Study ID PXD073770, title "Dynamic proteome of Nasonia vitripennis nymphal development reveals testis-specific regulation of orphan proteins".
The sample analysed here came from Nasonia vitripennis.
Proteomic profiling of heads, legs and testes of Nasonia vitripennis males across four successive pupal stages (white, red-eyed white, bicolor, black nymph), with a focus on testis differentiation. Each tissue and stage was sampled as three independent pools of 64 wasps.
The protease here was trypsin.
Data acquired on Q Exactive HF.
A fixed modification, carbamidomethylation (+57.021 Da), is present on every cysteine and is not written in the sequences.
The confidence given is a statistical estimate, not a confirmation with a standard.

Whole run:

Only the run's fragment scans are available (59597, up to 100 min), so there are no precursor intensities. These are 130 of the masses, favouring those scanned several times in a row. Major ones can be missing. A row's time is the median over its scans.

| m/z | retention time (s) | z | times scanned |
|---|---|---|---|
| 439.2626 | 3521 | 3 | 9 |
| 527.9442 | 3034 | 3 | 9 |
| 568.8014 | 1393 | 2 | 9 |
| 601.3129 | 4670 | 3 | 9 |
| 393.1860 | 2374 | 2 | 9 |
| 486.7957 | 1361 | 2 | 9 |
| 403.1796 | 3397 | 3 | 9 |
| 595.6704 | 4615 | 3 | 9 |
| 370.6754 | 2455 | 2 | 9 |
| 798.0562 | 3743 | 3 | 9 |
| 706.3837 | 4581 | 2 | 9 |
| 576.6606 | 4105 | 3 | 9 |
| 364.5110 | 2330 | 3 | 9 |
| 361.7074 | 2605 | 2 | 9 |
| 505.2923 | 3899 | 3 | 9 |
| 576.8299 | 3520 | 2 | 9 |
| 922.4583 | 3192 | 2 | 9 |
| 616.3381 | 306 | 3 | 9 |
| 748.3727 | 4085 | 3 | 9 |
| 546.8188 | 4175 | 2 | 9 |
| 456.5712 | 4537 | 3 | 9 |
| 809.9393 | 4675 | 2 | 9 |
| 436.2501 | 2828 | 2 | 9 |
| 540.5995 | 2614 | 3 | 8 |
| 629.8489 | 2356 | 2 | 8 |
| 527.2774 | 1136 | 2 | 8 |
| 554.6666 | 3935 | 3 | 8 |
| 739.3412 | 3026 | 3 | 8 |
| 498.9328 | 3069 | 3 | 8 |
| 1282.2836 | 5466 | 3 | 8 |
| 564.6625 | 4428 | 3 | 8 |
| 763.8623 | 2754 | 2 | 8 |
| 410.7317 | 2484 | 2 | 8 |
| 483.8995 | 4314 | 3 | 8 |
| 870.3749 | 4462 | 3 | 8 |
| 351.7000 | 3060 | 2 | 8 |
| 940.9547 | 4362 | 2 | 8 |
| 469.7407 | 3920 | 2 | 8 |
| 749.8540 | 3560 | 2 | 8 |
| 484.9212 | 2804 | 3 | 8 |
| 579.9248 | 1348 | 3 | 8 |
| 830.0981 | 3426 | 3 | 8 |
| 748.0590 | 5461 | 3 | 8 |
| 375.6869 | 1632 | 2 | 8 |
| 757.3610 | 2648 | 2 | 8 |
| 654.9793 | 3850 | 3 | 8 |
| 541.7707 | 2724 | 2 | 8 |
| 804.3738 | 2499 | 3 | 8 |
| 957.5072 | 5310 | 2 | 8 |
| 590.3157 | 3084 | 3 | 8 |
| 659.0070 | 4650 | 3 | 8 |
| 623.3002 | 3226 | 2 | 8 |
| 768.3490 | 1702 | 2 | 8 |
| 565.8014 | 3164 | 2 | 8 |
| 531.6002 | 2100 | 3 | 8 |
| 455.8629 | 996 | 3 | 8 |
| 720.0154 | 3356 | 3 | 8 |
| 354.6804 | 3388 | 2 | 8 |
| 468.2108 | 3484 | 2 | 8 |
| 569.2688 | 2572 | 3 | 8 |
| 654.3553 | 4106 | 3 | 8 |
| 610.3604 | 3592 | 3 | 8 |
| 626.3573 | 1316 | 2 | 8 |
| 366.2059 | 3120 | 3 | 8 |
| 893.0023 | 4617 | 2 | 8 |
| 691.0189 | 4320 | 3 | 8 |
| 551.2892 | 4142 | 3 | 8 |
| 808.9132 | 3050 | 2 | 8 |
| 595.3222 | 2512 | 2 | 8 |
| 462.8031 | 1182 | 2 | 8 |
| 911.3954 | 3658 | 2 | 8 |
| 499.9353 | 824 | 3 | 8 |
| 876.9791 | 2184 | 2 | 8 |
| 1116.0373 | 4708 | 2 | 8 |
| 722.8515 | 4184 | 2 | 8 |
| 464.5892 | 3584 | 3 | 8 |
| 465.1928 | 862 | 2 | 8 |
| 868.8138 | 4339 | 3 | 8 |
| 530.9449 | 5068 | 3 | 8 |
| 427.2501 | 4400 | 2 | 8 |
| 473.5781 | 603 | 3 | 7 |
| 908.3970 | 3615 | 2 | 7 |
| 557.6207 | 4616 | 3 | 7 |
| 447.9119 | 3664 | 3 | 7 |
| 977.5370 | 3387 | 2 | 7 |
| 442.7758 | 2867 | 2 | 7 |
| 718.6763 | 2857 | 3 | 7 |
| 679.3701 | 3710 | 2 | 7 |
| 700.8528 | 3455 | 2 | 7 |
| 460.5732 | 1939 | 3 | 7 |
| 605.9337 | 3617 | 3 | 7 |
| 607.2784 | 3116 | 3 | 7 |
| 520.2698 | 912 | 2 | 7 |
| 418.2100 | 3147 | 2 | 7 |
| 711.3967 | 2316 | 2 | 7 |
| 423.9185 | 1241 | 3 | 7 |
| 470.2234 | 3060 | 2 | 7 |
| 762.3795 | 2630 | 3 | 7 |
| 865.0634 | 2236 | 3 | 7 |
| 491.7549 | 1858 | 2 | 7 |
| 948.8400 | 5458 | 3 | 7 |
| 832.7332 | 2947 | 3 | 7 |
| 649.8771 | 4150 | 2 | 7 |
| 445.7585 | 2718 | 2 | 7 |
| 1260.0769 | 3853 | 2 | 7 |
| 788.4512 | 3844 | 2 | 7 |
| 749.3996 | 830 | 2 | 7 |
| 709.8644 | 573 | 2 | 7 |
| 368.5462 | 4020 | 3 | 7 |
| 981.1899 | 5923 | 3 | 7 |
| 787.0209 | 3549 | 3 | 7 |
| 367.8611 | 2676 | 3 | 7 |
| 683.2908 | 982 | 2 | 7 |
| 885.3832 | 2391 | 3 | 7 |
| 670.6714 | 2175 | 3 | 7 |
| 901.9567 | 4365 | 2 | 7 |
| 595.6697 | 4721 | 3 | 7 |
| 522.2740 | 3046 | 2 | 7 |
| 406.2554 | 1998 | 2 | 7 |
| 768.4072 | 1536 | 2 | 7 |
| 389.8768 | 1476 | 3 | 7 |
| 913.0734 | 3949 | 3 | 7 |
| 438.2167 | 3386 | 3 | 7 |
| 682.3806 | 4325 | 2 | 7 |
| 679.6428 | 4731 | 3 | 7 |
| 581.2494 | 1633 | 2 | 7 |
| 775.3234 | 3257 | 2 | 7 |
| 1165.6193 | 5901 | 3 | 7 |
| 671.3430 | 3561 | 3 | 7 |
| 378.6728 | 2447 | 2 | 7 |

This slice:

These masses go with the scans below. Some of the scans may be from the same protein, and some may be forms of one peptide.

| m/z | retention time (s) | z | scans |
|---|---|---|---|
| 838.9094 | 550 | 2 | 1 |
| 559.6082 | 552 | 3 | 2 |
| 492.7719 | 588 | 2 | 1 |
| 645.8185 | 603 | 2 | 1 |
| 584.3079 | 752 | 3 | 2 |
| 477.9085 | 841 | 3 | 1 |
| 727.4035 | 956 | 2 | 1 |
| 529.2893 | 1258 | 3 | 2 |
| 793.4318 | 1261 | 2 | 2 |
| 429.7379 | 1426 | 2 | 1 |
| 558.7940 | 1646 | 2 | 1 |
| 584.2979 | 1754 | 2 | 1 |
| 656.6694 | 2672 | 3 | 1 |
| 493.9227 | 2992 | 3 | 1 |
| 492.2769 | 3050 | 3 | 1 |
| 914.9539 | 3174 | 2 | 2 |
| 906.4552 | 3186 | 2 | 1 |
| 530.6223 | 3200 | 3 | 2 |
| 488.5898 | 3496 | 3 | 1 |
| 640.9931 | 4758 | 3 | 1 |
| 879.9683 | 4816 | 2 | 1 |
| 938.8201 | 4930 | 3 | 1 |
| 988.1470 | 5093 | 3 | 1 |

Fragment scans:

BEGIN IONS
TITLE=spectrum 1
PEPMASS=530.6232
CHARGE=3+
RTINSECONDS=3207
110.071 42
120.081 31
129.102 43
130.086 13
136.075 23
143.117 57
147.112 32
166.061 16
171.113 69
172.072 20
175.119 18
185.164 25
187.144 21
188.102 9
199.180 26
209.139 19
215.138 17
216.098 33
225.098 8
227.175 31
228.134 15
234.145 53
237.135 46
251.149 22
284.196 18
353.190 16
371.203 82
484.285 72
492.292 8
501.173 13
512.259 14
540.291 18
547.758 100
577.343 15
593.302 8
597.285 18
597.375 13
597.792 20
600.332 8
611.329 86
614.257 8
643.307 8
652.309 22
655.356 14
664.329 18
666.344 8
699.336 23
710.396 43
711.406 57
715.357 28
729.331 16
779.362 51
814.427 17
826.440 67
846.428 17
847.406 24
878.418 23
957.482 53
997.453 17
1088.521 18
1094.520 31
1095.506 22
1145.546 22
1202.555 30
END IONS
Putative peptide: AVILVPSDEEFKSR
How sure: 99%
Close rivals: none
Assignments:
imm. F: 120.081
a2: 143.117
b2: 171.113
y1: 175.119
b3: 284.196
y9^2: 547.758
y10^2: 597.285
y10^2+i: 597.792
y5: 666.344
y8: 997.453
y9: 1094.520
Probable second peptide in the scan: IGNTGGMMDNILHSK (3+), giving y1 147.112, y2 234.145, y3 371.203, y4 484.285, y7 826.440, y8 957.482, y9 1088.521, y10 1145.546, y11 1202.555

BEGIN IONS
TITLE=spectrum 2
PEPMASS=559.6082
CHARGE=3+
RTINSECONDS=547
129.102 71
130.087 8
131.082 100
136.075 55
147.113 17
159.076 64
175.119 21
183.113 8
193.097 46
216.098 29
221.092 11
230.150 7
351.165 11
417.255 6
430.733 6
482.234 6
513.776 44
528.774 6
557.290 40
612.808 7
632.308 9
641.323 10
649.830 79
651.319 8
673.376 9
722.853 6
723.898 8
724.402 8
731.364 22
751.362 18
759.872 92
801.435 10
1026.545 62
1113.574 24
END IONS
Putative peptide: SAGYGQSPQQQQNKR
How sure: 99%
Close rivals: none
Assignments:
a2: 131.082
imm. Y: 136.075
b2: 159.076
y1: 175.119
internal GY-28: 193.097
b3: 216.098
internal GY: 221.092
y3: 417.255
internal PQQQ: 482.234
y8^2: 513.776
y9^2: 557.290
y10-17^2: 612.808
y11-17^2: 641.323
y11^2: 649.830
y5: 673.376
y12-17^2: 722.853
y12^2: 731.364
y13-17^2: 751.362
y13^2: 759.872
y6: 801.435
y8: 1026.545
y9: 1113.574

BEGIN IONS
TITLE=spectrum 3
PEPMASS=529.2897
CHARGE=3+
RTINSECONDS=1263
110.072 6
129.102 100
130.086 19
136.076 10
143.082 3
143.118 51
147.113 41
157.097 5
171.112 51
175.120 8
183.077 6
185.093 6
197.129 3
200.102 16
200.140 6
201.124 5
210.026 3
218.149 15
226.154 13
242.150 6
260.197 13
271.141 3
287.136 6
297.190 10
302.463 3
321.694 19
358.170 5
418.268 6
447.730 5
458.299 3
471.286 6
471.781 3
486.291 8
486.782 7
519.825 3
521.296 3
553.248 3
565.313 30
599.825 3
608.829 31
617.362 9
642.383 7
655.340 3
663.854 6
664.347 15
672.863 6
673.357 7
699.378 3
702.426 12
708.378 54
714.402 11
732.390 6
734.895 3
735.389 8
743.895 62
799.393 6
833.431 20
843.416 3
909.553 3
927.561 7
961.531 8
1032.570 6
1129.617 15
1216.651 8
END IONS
Putative peptide: VAAQSPAKTDAQSLAK
How sure: 99%
Close rivals: none
Assignments:
y1-18: 129.102
y1-17: 130.086
internal AA: 143.082
a2: 143.118
y1: 147.113
internal SP-28: 157.097
b2: 171.112
internal SP: 185.093
internal AQ: 200.102
y2-18: 200.140
y2-17: 201.124
y2: 218.149
b3: 242.150
internal AAQ: 271.141
internal AQS: 287.136
internal PAK: 297.190
internal AAQS: 358.170
y4: 418.268
y11^2: 565.313
y12-18^2: 599.825
y12^2: 608.829
y6: 617.362
y13-18^2: 663.854
y13-17^2: 664.347
y13^2: 672.863
y14-18^2: 699.378
y14^2: 708.378
y7: 732.390
y15-18^2: 734.895
y15-17^2: 735.389
y15^2: 743.895
y8: 833.431
y9: 961.531
y10: 1032.570
y11: 1129.617
y12: 1216.651

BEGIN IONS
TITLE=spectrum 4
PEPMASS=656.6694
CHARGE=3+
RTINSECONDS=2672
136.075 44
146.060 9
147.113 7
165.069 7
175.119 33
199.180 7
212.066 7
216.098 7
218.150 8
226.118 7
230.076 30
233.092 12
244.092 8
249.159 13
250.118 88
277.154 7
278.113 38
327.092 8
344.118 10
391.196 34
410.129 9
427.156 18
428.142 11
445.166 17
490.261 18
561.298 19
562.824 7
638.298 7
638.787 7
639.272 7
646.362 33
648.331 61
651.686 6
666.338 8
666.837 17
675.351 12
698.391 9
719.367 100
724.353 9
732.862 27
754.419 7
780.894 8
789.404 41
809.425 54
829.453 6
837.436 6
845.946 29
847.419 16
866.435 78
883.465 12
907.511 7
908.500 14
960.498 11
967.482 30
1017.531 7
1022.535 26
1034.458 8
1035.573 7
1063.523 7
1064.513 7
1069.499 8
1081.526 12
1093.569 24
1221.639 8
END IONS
Putative peptide: NYILDQQANVYGSAQKR
How sure: 99%
Close rivals: none
Assignments:
imm. Y: 136.075
y1: 175.119
internal GSA: 216.098
internal DQ: 244.092
internal YI-28: 249.159
a2: 250.118
internal YI: 277.154
b2: 278.113
b3: 391.196
y6: 646.362
y12-18^2: 666.338
y12-17^2: 666.837
y12^2: 675.351
y13-17^2: 724.353
y13^2: 732.862
y14-17^2: 780.894
y14^2: 789.404
y7: 809.425
y15-17^2: 837.436
y15^2: 845.946
y8: 908.500
y9: 1022.535
y10: 1093.569
y11: 1221.639
Probable second peptide in the scan: DNNTFASASLDR (2+), giving b2 230.076, b3 344.118, b4 445.166, y4 490.261, y5 561.298, y6 648.331, y7 719.367, y8 866.435, y9 967.482, y10 1081.526

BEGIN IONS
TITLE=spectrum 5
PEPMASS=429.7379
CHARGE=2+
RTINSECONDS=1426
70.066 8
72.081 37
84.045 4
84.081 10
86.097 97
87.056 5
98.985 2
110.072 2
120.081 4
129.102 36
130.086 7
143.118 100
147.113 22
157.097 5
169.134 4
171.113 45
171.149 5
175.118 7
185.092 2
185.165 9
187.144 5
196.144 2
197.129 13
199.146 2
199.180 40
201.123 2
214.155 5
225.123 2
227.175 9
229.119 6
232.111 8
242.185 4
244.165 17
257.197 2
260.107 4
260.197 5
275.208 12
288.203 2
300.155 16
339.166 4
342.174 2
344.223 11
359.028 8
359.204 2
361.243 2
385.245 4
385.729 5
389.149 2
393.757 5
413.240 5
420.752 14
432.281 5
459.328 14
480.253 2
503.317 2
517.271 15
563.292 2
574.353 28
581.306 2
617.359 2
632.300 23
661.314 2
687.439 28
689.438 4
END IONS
Putative peptide: LLDSAPSR
How sure: 30%
Close rivals: another sequence or form [70%]
Assignments:
imm. P: 70.066
imm. L/I: 86.097
y1: 175.118
a2: 199.180
b2: 227.175
y3-17: 342.174
y3: 359.204
y5: 517.271
y6: 632.300

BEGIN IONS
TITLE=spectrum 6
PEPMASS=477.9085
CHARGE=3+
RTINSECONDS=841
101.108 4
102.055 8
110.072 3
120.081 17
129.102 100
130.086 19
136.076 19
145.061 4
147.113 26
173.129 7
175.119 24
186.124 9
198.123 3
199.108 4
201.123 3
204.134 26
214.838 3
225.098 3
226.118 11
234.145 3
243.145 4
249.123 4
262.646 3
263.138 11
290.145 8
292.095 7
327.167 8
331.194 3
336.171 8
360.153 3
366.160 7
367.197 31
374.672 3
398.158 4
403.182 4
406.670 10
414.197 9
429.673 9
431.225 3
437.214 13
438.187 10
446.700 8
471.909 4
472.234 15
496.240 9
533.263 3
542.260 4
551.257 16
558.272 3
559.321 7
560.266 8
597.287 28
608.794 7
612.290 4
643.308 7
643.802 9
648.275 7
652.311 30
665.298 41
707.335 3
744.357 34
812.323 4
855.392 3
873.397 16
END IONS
Putative peptide: KSTNKEFTEYGK
How sure: 99%
Close rivals: none
Assignments:
a1: 101.108
imm. E: 102.055
imm. F: 120.081
y1-18: 129.102
y1-17: 130.086
imm. Y: 136.076
y1: 147.113
y2-18: 186.124
b2-18: 198.123
b2-17: 199.108
y2: 204.134
internal NK: 243.145
internal FT: 249.123
y5-18^2: 290.145
b6-17^2: 336.171
y3: 367.197
b4-17: 414.197
b4: 431.225
parent-18^3: 471.909
parent-17^3: 472.234
y4: 496.240
b9^2: 533.263
y9^2: 558.272
b5: 559.321
y5: 597.287
y10^2: 608.794
b11^2: 643.308
y11-17^2: 643.802
y11^2: 652.311
y6: 744.357
y7-18: 855.392
y7: 873.397
Probable second peptide in the scan: SGM[+15.9949]NNFDR (2+), giving b2 145.061, y1 175.119, b3 292.095, y3 437.214, y4 551.257, y5 665.298

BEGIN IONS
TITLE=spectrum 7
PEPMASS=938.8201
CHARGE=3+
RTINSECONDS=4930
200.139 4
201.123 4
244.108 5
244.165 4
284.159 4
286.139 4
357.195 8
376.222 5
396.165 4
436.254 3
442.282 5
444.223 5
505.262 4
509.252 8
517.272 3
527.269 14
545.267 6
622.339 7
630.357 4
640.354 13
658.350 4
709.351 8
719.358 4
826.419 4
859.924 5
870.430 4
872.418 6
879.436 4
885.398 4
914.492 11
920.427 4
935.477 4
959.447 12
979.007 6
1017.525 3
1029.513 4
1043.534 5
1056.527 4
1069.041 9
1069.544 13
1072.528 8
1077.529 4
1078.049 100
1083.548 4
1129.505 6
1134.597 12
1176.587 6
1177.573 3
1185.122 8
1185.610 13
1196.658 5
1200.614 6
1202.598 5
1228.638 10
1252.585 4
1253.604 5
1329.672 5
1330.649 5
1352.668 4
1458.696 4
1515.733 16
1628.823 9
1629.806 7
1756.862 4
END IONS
Putative peptide: LGWSTIPTSLQLGEEKLSYGFEGTAK with an M+2 precursor
How sure: 99%
Close rivals: none
Assignments:
y2-18: 200.139
y2-17: 201.123
internal GW: 244.108
internal PTS: 286.139
b3: 357.195
y4: 376.222
b4: 444.223
y5: 505.262
b5-18: 527.269
b5: 545.267
a6: 630.357
b6-18: 640.354
b6: 658.350
y7: 709.351
y16-17^2: 870.430
y8: 872.418
y17^2: 935.477
y9: 959.447
y18^2: 979.007
y19^2: 1029.513
b19-18^2: 1043.534
y20-18^2: 1069.041
y20-17^2: 1069.544
y10: 1072.528
y20^2: 1078.049
y21^2: 1134.597
y22-17^2: 1176.587
y22^2: 1185.122
y11: 1200.614
y23^2: 1228.638
y12: 1329.672
y13: 1458.696
y14: 1515.733
y15: 1628.823
y16: 1756.862

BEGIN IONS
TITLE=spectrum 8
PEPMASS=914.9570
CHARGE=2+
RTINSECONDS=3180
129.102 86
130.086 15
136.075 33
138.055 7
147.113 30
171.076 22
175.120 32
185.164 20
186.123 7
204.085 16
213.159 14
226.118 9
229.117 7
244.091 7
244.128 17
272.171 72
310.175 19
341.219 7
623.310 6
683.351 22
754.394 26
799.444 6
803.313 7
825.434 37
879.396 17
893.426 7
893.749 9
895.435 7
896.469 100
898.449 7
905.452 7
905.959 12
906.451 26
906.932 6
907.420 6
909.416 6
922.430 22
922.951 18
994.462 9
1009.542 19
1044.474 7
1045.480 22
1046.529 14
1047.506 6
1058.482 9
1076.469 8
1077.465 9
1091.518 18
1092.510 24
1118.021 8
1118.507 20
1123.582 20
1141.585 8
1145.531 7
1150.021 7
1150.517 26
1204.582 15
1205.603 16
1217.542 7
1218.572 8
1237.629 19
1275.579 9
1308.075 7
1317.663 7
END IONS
Putative peptide: IDSEFNNIAAAAQTAHR
How sure: 90%
Close rivals: none
Assignments:
y1: 175.120
b2: 229.117
y6: 683.351
y7: 754.394
b7-17: 803.313
y8: 825.434
y9: 896.469
parent-18^2: 905.959
parent-17^2: 906.451
y10: 1009.542
b10-17: 1058.482
y11: 1123.582
y12: 1237.629

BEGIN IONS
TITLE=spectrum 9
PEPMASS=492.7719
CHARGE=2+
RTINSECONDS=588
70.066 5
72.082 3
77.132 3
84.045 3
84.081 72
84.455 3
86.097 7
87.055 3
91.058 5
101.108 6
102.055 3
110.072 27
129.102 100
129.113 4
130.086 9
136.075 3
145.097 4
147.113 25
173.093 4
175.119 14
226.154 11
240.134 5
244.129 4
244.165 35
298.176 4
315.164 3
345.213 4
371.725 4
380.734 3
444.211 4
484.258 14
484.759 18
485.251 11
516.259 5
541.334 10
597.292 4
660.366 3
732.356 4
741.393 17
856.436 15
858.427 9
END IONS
Putative peptide: KDAEPVTPK
How sure: 99%
Close rivals: none
Assignments:
imm. P: 70.066
imm. V: 72.082
imm. E-18: 84.045
imm. K-17: 84.081
a1: 101.108
imm. E: 102.055
y1-18: 129.102
y1-17: 130.086
y1: 147.113
y2-18: 226.154
b2: 244.129
y2: 244.165
internal PVT: 298.176
b3: 315.164
y3: 345.213
b4: 444.211
parent-17^2: 484.258
y5: 541.334
y8: 856.436

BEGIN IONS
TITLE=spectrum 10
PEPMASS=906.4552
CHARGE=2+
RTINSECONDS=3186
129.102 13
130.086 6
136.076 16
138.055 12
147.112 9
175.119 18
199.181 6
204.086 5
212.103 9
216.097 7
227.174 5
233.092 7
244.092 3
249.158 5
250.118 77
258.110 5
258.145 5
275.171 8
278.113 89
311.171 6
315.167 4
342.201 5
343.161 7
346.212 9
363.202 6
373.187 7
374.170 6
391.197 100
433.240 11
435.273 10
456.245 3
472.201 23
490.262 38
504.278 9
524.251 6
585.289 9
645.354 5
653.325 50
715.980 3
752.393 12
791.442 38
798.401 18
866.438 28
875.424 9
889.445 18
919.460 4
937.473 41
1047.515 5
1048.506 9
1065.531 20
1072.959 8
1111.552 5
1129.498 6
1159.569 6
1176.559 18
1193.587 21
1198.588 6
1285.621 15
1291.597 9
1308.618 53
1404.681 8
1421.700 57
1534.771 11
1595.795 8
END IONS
Relative to scan 4, this peptide measures about 156.09 Da lighter. Shared peaks include scan 4's b2 and b3. Moved by the same mass: that scan's y6 to 490.262 (y5 here), y7 to 653.325 (y6 here), y8 to 752.393 (y7 here), y9 to 866.438 (y8 here), y10 to 937.473 (y9 here).
Putative peptide: NYILDQQANVYGSAQK
How sure: 90%
Close rivals: none
Assignments:
y1-18: 129.102
y1-17: 130.086
imm. Y: 136.076
y1: 147.112
internal IL-28: 199.181
internal GSA: 216.097
internal IL: 227.174
internal DQ: 244.092
a2: 250.118
y2-17: 258.145
y2: 275.171
b2: 278.113
internal ILD: 342.201
y3: 346.212
a3: 363.202
b3-18: 373.187
b3-17: 374.170
b3: 391.197
y4: 433.240
y5: 490.262
b4: 504.278
y6: 653.325
y7: 752.393
y8: 866.438
b7: 875.424
y9-18: 919.460
y9: 937.473
y10-18: 1047.515
y10-17: 1048.506
y10: 1065.531
b10: 1159.569
y11-17: 1176.559
y11: 1193.587
y12-17: 1291.597
y12: 1308.618
y13-17: 1404.681
y13: 1421.700
y14: 1534.771

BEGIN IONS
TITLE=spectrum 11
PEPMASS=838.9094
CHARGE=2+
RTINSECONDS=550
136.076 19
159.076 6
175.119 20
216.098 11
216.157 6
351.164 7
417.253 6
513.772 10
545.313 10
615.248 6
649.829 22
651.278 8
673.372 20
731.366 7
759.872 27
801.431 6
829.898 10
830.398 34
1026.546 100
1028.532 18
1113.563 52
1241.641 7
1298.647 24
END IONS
The same neutral mass as scan 2, at another charge and at about the same time. The peaks in common include scan 2's y5, y6, y8, y8^2, y9, y11^2, y12^2 and y13^2.
Putative peptide: SAGYGQSPQQQQNKR
How sure: 99%
Close rivals: none
Assignments:
imm. Y: 136.076
b2: 159.076
y1: 175.119
b3: 216.098
y3: 417.253
y8^2: 513.772
y4: 545.313
y11^2: 649.829
b7: 651.278
y5: 673.372
y12^2: 731.366
y13^2: 759.872
y6: 801.431
parent-18^2: 829.898
parent-17^2: 830.398
y8: 1026.546
y9: 1113.563
y10: 1241.641
y11: 1298.647

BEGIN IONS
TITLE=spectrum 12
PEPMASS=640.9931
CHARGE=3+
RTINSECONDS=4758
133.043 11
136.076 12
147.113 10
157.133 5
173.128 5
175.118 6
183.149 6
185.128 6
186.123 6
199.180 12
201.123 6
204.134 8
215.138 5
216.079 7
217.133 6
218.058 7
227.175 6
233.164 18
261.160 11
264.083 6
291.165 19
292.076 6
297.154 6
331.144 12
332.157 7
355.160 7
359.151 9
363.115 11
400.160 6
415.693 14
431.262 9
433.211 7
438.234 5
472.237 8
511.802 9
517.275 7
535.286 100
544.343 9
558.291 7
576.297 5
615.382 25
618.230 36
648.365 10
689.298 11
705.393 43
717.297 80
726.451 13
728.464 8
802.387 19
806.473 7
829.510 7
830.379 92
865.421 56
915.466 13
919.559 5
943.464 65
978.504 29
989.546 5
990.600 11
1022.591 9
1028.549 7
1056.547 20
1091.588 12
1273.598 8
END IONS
Putative peptide: RGDCEVILLCGLPFSGK
How sure: 99%
Close rivals: none
Assignments:
imm. C(cam): 133.043
y1: 147.113
y2-18: 186.123
internal IL-28: 199.180
y2: 204.134
internal CG: 218.058
internal IL: 227.175
y3: 291.165
internal LCG: 331.144
internal PFS: 332.157
b6^2: 359.151
b7^2: 415.693
y8^2: 433.211
y4: 438.234
b8^2: 472.237
y5-18: 517.275
y5: 535.286
b5: 618.230
y6: 648.365
a6: 689.298
y7: 705.393
b6: 717.297
a7: 802.387
b7: 830.379
y8: 865.421
a8: 915.466
b8: 943.464
y9: 978.504
a9: 1028.549
b9: 1056.547
y10: 1091.588
b11: 1273.598

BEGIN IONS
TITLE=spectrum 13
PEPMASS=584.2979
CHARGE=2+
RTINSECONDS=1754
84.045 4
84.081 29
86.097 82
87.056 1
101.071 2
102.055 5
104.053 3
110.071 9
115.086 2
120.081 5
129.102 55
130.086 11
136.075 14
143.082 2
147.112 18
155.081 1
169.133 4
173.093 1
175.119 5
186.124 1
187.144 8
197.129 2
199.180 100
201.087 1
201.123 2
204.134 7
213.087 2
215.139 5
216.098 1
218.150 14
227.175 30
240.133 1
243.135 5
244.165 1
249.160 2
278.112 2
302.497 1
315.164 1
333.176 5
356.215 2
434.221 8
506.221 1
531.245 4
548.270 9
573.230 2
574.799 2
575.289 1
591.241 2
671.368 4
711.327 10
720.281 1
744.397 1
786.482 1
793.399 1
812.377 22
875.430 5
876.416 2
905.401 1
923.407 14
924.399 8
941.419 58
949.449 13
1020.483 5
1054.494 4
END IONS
Putative peptide: LIETYNTEGK
How sure: 99%
Close rivals: none
Assignments:
imm. E-18: 84.045
imm. K-17: 84.081
imm. L/I: 86.097
imm. N: 87.056
imm. E: 102.055
y1-18: 129.102
y1-17: 130.086
imm. Y: 136.075
y1: 147.112
y2-18: 186.124
a2: 199.180
y2: 204.134
internal IE-28: 215.139
internal NT: 216.098
b2: 227.175
internal IE: 243.135
internal YN: 278.112
y3-18: 315.164
y3: 333.176
b3: 356.215
y4: 434.221
y5: 548.270
parent-18^2: 575.289
y6: 711.327
y7: 812.377
y8-18: 923.407
y8-17: 924.399
y8: 941.419
y9: 1054.494

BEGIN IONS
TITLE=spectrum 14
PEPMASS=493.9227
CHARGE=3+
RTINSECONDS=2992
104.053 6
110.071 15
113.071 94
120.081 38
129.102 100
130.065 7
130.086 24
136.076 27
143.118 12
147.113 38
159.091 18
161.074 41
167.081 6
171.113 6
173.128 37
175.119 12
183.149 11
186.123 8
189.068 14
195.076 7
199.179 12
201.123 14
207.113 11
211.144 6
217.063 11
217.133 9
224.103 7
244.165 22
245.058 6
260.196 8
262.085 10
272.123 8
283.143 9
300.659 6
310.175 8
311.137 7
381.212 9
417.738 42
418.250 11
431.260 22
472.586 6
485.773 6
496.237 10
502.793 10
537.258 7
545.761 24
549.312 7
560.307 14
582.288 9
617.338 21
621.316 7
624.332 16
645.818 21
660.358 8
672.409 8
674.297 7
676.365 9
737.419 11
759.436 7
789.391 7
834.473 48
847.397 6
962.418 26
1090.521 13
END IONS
Putative peptide: M[+15.9949]NVDGLPLKDSFK
How sure: 99%
Close rivals: none
Assignments:
imm. M: 104.053
imm. F: 120.081
y1-18: 129.102
y1-17: 130.086
y1: 147.113
b2-17: 245.058
b2: 262.085
internal VDG: 272.123
y3: 381.212
y7^2: 417.738
parent-64^3: 472.586
y4: 496.237
y9^2: 502.793
y10^2: 560.307
b6-64: 582.288
y5: 624.332
y6: 737.419
y7: 834.473
Probable second peptide in the scan: GMSLKDDDWGNIK (3+), giving b2 189.068, y2 260.196, y4 431.260, y5 617.338, y7 847.397, y8 962.418, y9 1090.521

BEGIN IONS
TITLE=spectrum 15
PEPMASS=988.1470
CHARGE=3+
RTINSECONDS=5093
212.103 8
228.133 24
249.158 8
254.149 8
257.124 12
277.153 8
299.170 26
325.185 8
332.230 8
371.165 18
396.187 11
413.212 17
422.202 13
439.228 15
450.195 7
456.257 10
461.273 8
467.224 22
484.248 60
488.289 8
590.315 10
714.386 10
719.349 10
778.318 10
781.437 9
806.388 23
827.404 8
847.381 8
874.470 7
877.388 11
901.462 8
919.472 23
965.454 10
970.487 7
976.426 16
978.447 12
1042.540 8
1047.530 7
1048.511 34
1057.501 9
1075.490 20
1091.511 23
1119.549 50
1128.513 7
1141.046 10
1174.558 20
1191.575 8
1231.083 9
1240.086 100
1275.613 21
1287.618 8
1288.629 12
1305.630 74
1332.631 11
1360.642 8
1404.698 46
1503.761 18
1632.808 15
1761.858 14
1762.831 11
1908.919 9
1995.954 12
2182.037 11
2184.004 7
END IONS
Putative peptide: ANINAPTVGESFEEVVWAELSEEEGKK
How sure: 99%
Close rivals: none
Assignments:
internal NI: 228.133
b3: 299.170
y3: 332.230
b4-17: 396.187
b4: 413.212
a5: 456.257
y4: 461.273
b5-17: 467.224
b5: 484.248
y5: 590.315
y6: 719.349
y7: 806.388
y8-18: 901.462
y8: 919.472
y9: 1048.511
y19^2: 1091.511
y10: 1119.549
y20^2: 1141.046
y21^2: 1191.575
y22-18^2: 1231.083
y22^2: 1240.086
y23^2: 1275.613
y11-18: 1287.618
y11-18+i: 1288.629
y11: 1305.630
y24^2: 1332.631
y12: 1404.698
y13: 1503.761
y14: 1632.808
y15: 1761.858
y16: 1908.919
y17: 1995.954
y19: 2182.037

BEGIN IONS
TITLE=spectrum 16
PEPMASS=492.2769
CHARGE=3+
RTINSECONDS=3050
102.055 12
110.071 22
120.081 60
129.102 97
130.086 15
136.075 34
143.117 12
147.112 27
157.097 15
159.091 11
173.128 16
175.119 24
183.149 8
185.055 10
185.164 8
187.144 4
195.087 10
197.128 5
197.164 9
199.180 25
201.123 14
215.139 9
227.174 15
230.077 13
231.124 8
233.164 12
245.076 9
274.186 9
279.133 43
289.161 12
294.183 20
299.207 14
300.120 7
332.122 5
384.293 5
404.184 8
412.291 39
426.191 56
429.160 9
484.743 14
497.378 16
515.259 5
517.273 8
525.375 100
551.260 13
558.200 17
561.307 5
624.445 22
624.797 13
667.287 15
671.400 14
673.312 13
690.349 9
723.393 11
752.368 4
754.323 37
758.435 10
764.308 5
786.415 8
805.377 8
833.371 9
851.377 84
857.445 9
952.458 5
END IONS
Putative peptide: KAVILVPSDEEFK
How sure: 99%
Close rivals: none
Assignments:
imm. E: 102.055
imm. F: 120.081
y1-18: 129.102
y1-17: 130.086
y1: 147.112
internal VP: 197.128
internal IL-28: 199.180
internal IL: 227.174
internal DE: 245.076
y2: 294.183
b3: 299.207
internal PSD: 300.120
a4: 384.293
b4: 412.291
y7^2: 426.191
internal PSDE: 429.160
a5: 497.378
b5: 525.375
internal PSDEE: 558.200
b6: 624.445
y5: 667.287
y6: 754.323
y7-18: 833.371
y7: 851.377

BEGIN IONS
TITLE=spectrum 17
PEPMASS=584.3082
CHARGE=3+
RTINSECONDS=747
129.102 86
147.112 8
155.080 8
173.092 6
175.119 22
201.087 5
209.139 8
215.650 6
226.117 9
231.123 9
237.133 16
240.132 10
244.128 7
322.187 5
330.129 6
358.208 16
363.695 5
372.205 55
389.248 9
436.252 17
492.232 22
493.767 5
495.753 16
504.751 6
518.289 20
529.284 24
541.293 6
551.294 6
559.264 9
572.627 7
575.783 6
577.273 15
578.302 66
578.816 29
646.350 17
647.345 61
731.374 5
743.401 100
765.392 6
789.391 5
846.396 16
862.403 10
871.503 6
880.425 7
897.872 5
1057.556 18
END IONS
Putative peptide: EAEKHVADKPQEITR
How sure: 99%
Close rivals: none
Assignments:
a2: 173.092
y1: 175.119
b2: 201.087
internal HV-28: 209.139
internal PQ: 226.117
internal HV: 237.133
internal DK: 244.128
b3: 330.129
y6-17^2: 363.695
y6^2: 372.205
y3: 389.248
y7^2: 436.252
y8^2: 493.767
b9-18^2: 495.753
b9^2: 504.751
y4: 518.289
y9^2: 529.284
y14^3: 541.293
b5-18: 577.273
parent-18^3: 578.302
y10^2: 578.816
y5: 646.350
y11^2: 647.345
y6: 743.401
b7: 765.392
b8-18: 862.403
y7: 871.503
b8: 880.425
y9: 1057.556

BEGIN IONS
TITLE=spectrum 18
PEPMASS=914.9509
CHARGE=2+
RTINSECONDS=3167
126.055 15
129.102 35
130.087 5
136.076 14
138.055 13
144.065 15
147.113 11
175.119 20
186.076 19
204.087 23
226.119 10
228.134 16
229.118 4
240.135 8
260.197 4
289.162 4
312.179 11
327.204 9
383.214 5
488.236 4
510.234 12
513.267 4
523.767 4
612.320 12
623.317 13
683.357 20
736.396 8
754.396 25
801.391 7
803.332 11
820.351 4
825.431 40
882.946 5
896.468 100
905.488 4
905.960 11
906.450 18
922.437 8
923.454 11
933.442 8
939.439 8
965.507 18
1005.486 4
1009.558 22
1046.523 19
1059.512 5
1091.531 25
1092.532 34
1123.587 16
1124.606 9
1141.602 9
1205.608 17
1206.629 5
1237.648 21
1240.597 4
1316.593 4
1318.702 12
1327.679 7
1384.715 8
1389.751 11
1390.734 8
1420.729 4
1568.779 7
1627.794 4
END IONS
Same precursor as scan 8 and at about the same time. Recurring here: scan 8's y1, y6, y7, y8, y9, y10, y11 and y12.
Putative peptide: IDSEFNNIAAAAQTAHR
How sure: 99%
Close rivals: none
Assignments:
y1: 175.119
internal NI: 228.134
b2: 229.118
y2: 312.179
internal IAAA: 327.204
y3: 383.214
y5: 612.320
y6: 683.357
y7: 754.396
b7: 820.351
y8: 825.431
y9: 896.468
b8: 933.442
y10: 1009.558
y11: 1123.587
y12: 1237.648
y13: 1384.715

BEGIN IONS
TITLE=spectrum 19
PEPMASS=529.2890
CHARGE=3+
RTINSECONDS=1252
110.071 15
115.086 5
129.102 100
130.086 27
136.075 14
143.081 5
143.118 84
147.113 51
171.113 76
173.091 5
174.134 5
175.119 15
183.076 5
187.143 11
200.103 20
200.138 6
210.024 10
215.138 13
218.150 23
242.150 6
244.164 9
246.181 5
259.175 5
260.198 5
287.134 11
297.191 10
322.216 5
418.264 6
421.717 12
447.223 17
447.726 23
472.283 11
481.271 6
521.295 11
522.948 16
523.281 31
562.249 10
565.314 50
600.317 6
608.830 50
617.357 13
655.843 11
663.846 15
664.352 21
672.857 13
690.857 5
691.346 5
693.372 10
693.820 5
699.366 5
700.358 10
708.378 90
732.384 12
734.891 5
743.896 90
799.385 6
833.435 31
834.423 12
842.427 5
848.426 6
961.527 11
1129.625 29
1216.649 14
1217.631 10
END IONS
Same precursor as scan 3 and at about the same time. The peaks in common include that scan's y9, y11, y11^2, y12, y12^2, y13^2, y14^2 and y15^2.
Putative peptide: VAAQSPAKTDAQSLAK
How sure: 99%
Close rivals: none
Assignments:
internal AA-28: 115.086
y1-18: 129.102
y1-17: 130.086
internal AA: 143.081
a2: 143.118
y1: 147.113
b2: 171.113
internal AQ: 200.103
y2-18: 200.138
y2: 218.150
b3: 242.150
internal AQS: 287.134
internal PAK: 297.191
y4: 418.264
y9^2: 481.271
parent-18^3: 523.281
y11^2: 565.314
y12-17^2: 600.317
y12^2: 608.830
y6: 617.357
y13^2: 672.857
y14-18^2: 699.366
y14^2: 708.378
y7: 732.384
y15-18^2: 734.891
y15^2: 743.896
y8: 833.435
y9: 961.527
y11: 1129.625
y12: 1216.649

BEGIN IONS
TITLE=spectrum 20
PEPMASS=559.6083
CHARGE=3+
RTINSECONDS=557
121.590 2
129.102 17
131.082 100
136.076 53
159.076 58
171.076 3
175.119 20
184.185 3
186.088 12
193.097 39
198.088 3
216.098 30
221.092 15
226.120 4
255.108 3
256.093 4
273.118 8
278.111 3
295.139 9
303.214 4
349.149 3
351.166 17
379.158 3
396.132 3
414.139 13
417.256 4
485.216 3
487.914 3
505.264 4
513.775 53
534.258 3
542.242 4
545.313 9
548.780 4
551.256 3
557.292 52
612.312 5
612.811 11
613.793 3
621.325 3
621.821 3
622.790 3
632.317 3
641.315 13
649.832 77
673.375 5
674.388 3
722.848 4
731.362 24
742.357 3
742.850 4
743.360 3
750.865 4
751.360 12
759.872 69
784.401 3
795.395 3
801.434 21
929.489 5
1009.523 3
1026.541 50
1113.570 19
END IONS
Same precursor as scan 2 and at about the same time. Shared peaks include scan 2's y6, y8, y8^2, y9, y9^2, y11^2, y12^2 and y13^2.
Putative peptide: SAGYGQSPQQQQNKR
How sure: 99%
Close rivals: none
Assignments:
a2: 131.082
imm. Y: 136.076
b2: 159.076
y1: 175.119
internal GQ: 186.088
internal GY-28: 193.097
b3-18: 198.088
b3: 216.098
internal GY: 221.092
internal PQ: 226.120
internal GQS-18: 255.108
internal GQS: 273.118
internal GYG: 278.111
y2: 303.214
internal YGQ: 349.149
a4: 351.166
b4: 379.158
y3: 417.256
y12^3: 487.914
y8-17^2: 505.264
y8^2: 513.775
y4: 545.313
y9-17^2: 548.780
y9^2: 557.292
y10-18^2: 612.312
y10-17^2: 612.811
y10^2: 621.325
y10^2+i: 621.821
y11-17^2: 641.315
y11^2: 649.832
y5: 673.375
y12-17^2: 722.848
y12^2: 731.362
b14-18^2: 742.850
y13-18^2: 750.865
y13-17^2: 751.360
y13^2: 759.872
y6-17: 784.401
y14^2: 795.395
y6: 801.434
y7: 929.489
y8-17: 1009.523
y8: 1026.541
y9: 1113.570

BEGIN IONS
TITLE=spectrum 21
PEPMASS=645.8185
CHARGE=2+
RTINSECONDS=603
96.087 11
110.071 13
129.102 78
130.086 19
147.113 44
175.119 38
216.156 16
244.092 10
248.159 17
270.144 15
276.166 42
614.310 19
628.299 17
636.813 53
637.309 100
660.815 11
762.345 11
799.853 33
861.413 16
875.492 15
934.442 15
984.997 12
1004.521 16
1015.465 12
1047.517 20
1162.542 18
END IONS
Putative peptide: KDSVVQNEDTR
How sure: 99%
Close rivals: none
Assignments:
y1: 175.119
y2: 276.166
parent-18^2: 636.813
parent-17^2: 637.309
y6: 762.345
y7: 861.413
b9: 1015.465
y9: 1047.517
y10: 1162.542

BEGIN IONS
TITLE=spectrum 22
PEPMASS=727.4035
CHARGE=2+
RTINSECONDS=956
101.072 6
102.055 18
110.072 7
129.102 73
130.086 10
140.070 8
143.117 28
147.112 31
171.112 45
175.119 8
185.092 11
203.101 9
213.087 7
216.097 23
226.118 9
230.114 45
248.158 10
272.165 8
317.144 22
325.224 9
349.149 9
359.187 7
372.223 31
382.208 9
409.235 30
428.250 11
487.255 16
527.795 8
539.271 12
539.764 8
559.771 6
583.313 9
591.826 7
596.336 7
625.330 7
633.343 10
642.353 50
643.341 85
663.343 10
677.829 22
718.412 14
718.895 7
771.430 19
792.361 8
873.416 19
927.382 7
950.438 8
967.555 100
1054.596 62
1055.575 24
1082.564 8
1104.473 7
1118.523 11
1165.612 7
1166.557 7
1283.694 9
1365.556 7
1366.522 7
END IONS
Putative peptide: AVTQSPVKPSSPQK
How sure: 99%
Close rivals: none
Assignments:
imm. Q: 101.072
y1-18: 129.102
y1-17: 130.086
a2: 143.117
y1: 147.112
b2: 171.112
internal SP: 185.092
internal QS: 216.097
internal PQ: 226.118
internal TQ: 230.114
b3: 272.165
internal TQS: 317.144
internal PVK: 325.224
y3: 372.223
b4-18: 382.208
b5: 487.255
y10^2: 527.795
y11-17^2: 583.313
y11^2: 591.826
internal PVKPSS: 596.336
y6-18: 625.330
y12-18^2: 633.343
y12^2: 642.353
y6: 643.341
parent-18^2: 718.412
parent-17^2: 718.895
y7: 771.430
y9: 967.555
y10: 1054.596
b11: 1082.564
y11-17: 1165.612
y12: 1283.694

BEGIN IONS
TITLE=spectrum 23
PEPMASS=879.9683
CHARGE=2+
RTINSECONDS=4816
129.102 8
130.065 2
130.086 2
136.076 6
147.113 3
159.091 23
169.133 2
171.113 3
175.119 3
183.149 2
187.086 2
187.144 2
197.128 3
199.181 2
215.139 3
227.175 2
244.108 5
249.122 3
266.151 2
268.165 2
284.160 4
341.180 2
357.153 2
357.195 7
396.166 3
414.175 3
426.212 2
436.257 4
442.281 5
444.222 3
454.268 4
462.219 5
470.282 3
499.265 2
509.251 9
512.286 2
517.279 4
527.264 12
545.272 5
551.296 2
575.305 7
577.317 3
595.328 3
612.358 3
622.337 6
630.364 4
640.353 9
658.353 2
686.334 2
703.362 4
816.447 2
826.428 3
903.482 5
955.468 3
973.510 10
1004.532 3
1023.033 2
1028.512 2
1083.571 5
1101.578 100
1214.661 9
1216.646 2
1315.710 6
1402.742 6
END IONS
Putative peptide: LGWSTIPTSLQLGEEK
How sure: 99%
Close rivals: none
Assignments:
y1-18: 129.102
y1-17: 130.086
y1: 147.113
imm. W: 159.091
b2: 171.113
internal TI-28: 187.144
internal TI-18: 197.128
internal TI: 215.139
internal GW: 244.108
b3: 357.195
b4-18: 426.212
b4: 444.222
y4: 462.219
a5: 517.279
b5-18: 527.264
b5: 545.272
y10^2: 551.296
y5: 575.305
a6: 630.364
b6: 658.353
y6-17: 686.334
y6: 703.362
y7: 816.447
y8: 903.482
y9: 1004.532
y10-18: 1083.571
y10: 1101.578
y11: 1214.661
y12: 1315.710
y13: 1402.742

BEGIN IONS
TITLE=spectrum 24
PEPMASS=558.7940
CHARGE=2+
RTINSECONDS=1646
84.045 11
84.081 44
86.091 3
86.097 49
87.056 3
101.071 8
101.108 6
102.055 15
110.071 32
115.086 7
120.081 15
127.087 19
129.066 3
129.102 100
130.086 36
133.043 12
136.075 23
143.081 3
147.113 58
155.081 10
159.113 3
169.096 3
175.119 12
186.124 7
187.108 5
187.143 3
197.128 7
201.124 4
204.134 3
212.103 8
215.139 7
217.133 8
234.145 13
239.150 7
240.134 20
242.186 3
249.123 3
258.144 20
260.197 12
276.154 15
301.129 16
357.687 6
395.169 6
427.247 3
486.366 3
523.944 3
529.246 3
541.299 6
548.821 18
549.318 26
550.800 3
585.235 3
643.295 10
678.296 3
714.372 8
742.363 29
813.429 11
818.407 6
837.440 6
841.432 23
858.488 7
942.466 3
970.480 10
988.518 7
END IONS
Putative peptide: GRWENVVEK
How sure: 99%
Close rivals: none
Assignments:
imm. E-18: 84.045
imm. K-17: 84.081
imm. N: 87.056
imm. K: 101.108
imm. E: 102.055
y1-18: 129.102
y1-17: 130.086
y1: 147.113
y2-18: 258.144
y2: 276.154
b4: 529.246
b5: 643.295
a6: 714.372
b6: 742.363
b7: 841.432
b8: 970.480

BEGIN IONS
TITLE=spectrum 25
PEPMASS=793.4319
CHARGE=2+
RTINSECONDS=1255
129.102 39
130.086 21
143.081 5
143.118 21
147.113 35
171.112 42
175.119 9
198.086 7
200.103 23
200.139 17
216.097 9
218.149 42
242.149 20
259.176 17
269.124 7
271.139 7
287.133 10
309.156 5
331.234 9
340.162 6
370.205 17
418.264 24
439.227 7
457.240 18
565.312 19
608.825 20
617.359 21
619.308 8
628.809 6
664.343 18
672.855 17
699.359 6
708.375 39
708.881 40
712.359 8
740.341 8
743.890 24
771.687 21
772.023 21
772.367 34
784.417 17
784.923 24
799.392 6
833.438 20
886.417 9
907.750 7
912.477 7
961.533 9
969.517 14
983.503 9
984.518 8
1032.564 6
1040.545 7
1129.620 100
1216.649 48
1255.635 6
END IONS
The same neutral mass as scan 3, at another charge and at about the same time. Shared peaks include that scan's y10, y11, y11^2, y12, y12^2, y13^2, y14^2 and y15^2.
Putative peptide: VAAQSPAKTDAQSLAK
How sure: 99%
Close rivals: none
Assignments:
y1-18: 129.102
y1-17: 130.086
internal AA: 143.081
a2: 143.118
y1: 147.113
b2: 171.112
internal QS-18: 198.086
internal AQ: 200.103
y2-18: 200.139
internal QS: 216.097
y2: 218.149
b3: 242.149
internal AQS-18: 269.124
internal AAQ: 271.139
internal AQS: 287.133
y3: 331.234
b4: 370.205
y4: 418.264
b5-18: 439.227
b5: 457.240
y11^2: 565.312
y12^2: 608.825
y6: 617.359
b13-18^2: 619.308
y13-17^2: 664.343
y13^2: 672.855
y14-18^2: 699.359
y14^2: 708.375
y14^2+i: 708.881
y15^2: 743.890
parent-18^2: 784.417
parent-17^2: 784.923
y8: 833.438
y9: 961.533
y10: 1032.564
b11: 1040.545
y11: 1129.620
y12: 1216.649
b13: 1255.635

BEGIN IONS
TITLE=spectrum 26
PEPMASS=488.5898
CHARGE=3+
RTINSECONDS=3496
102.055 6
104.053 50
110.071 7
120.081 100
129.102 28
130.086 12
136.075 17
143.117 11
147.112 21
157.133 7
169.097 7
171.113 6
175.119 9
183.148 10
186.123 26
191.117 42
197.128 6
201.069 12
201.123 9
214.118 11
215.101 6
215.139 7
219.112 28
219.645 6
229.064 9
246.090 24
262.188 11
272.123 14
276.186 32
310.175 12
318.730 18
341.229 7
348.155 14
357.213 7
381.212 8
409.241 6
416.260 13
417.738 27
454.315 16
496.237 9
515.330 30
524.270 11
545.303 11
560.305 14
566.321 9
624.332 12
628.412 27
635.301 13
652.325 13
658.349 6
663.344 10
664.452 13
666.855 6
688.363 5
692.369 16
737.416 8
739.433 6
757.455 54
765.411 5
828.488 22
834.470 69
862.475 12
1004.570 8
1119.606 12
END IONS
Against scan 14, the neutral mass is about 16.00 Da lighter. Shared peaks include scan 14's y1, y3, y4, y5, y6, y7, y7^2 and y10^2. Shifted by that mass: scan 14's b2 to 246.090.
Putative peptide: MNVDGLPLKDSFK
How sure: 99%
Close rivals: none
Assignments:
imm. M: 104.053
imm. F: 120.081
y1-18: 129.102
y1-17: 130.086
y1: 147.112
b2-17: 229.064
b2: 246.090
internal VDG: 272.123
internal LKD: 357.213
y3: 381.212
y7^2: 417.738
y4: 496.237
y10^2: 560.305
y5: 624.332
y12-17^2: 658.349
y12^2: 666.855
internal PLKDSF: 688.363
y6: 737.416
y7: 834.470
y9: 1004.570
y10: 1119.606

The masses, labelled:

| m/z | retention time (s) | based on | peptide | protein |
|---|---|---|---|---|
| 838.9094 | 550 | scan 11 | SAGYGQSPQQQQNKR | Uncharacterized protein (A0A7M7LJU2) |
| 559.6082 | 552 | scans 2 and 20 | SAGYGQSPQQQQNKR | Uncharacterized protein (A0A7M7LJU2) |
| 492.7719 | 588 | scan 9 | KDAEPVTPK | Uncharacterized protein (A0A7M7LJU2) |
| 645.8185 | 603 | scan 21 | KDSVVQNEDTR | Uncharacterized protein (A0A7M7LJU2) |
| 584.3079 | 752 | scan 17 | EAEKHVADKPQEITR | Uncharacterized protein (A0A7M7LJU2) |
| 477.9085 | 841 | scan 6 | KSTNKEFTEYGK | Uncharacterized protein (A0A7M7LJU2) |
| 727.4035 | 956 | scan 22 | AVTQSPVKPSSPQK | Uncharacterized protein (A0A7M7LJU2) |
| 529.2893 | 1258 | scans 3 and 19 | VAAQSPAKTDAQSLAK | Uncharacterized protein (A0A7M7LJU2) |
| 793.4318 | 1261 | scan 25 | VAAQSPAKTDAQSLAK | Uncharacterized protein (A0A7M7LJU2) |
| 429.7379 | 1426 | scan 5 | LLDSAPSR (only a guess) | Uncharacterized protein (A0A7M7LJU2), if the peptide is right |
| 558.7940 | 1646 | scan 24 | GRWENVVEK | Uncharacterized protein (A0A7M7LJU2) |
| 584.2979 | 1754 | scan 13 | LIETYNTEGK | Uncharacterized protein (A0A7M7LJU2) |
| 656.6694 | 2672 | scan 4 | NYILDQQANVYGSAQKR | Uncharacterized protein (A0A7M7LJU2) |
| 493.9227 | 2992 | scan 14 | M[+15.9949]NVDGLPLKDSFK | Uncharacterized protein (A0A7M7LJU2) |
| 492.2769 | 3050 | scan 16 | KAVILVPSDEEFK | Uncharacterized protein (A0A7M7LJU2) |
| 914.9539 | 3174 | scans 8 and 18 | IDSEFNNIAAAAQTAHR | Uncharacterized protein (A0A7M7LJU2) |
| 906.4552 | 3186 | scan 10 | NYILDQQANVYGSAQK | Uncharacterized protein (A0A7M7LJU2) |
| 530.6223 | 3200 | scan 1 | AVILVPSDEEFKSR | Uncharacterized protein (A0A7M7LJU2) |
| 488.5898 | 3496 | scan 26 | MNVDGLPLKDSFK | Uncharacterized protein (A0A7M7LJU2) |
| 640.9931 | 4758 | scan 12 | RGDCEVILLCGLPFSGK | Uncharacterized protein (A0A7M7LJU2) |
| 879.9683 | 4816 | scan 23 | LGWSTIPTSLQLGEEK | Uncharacterized protein (A0A7M7LJU2) |
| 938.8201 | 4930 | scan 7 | LGWSTIPTSLQLGEEKLSYGFEGTAK with an M+2 precursor | Uncharacterized protein (A0A7M7LJU2) |
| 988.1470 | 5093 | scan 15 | ANINAPTVGESFEEVVWAELSEEEGKK | Uncharacterized protein (A0A7M7LJU2) |

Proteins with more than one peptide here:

- Scans 1, 2, 3, 4, 6, 7, 8, 9, 10, 11, 12, 13, 14, 15, 16, 17, 18, 19, 20, 21, 22, 23, 24, 25 and 26: 19 peptides of Uncharacterized protein (A0A7M7LJU2). These scans cover residues 219-238, 244-258, 343-358, 367-380, 535-551, 570-607, 704-720, 748-769, 787-803, 814-828 and 851-902 of its 1183 residues. Scan 5 may belong here too.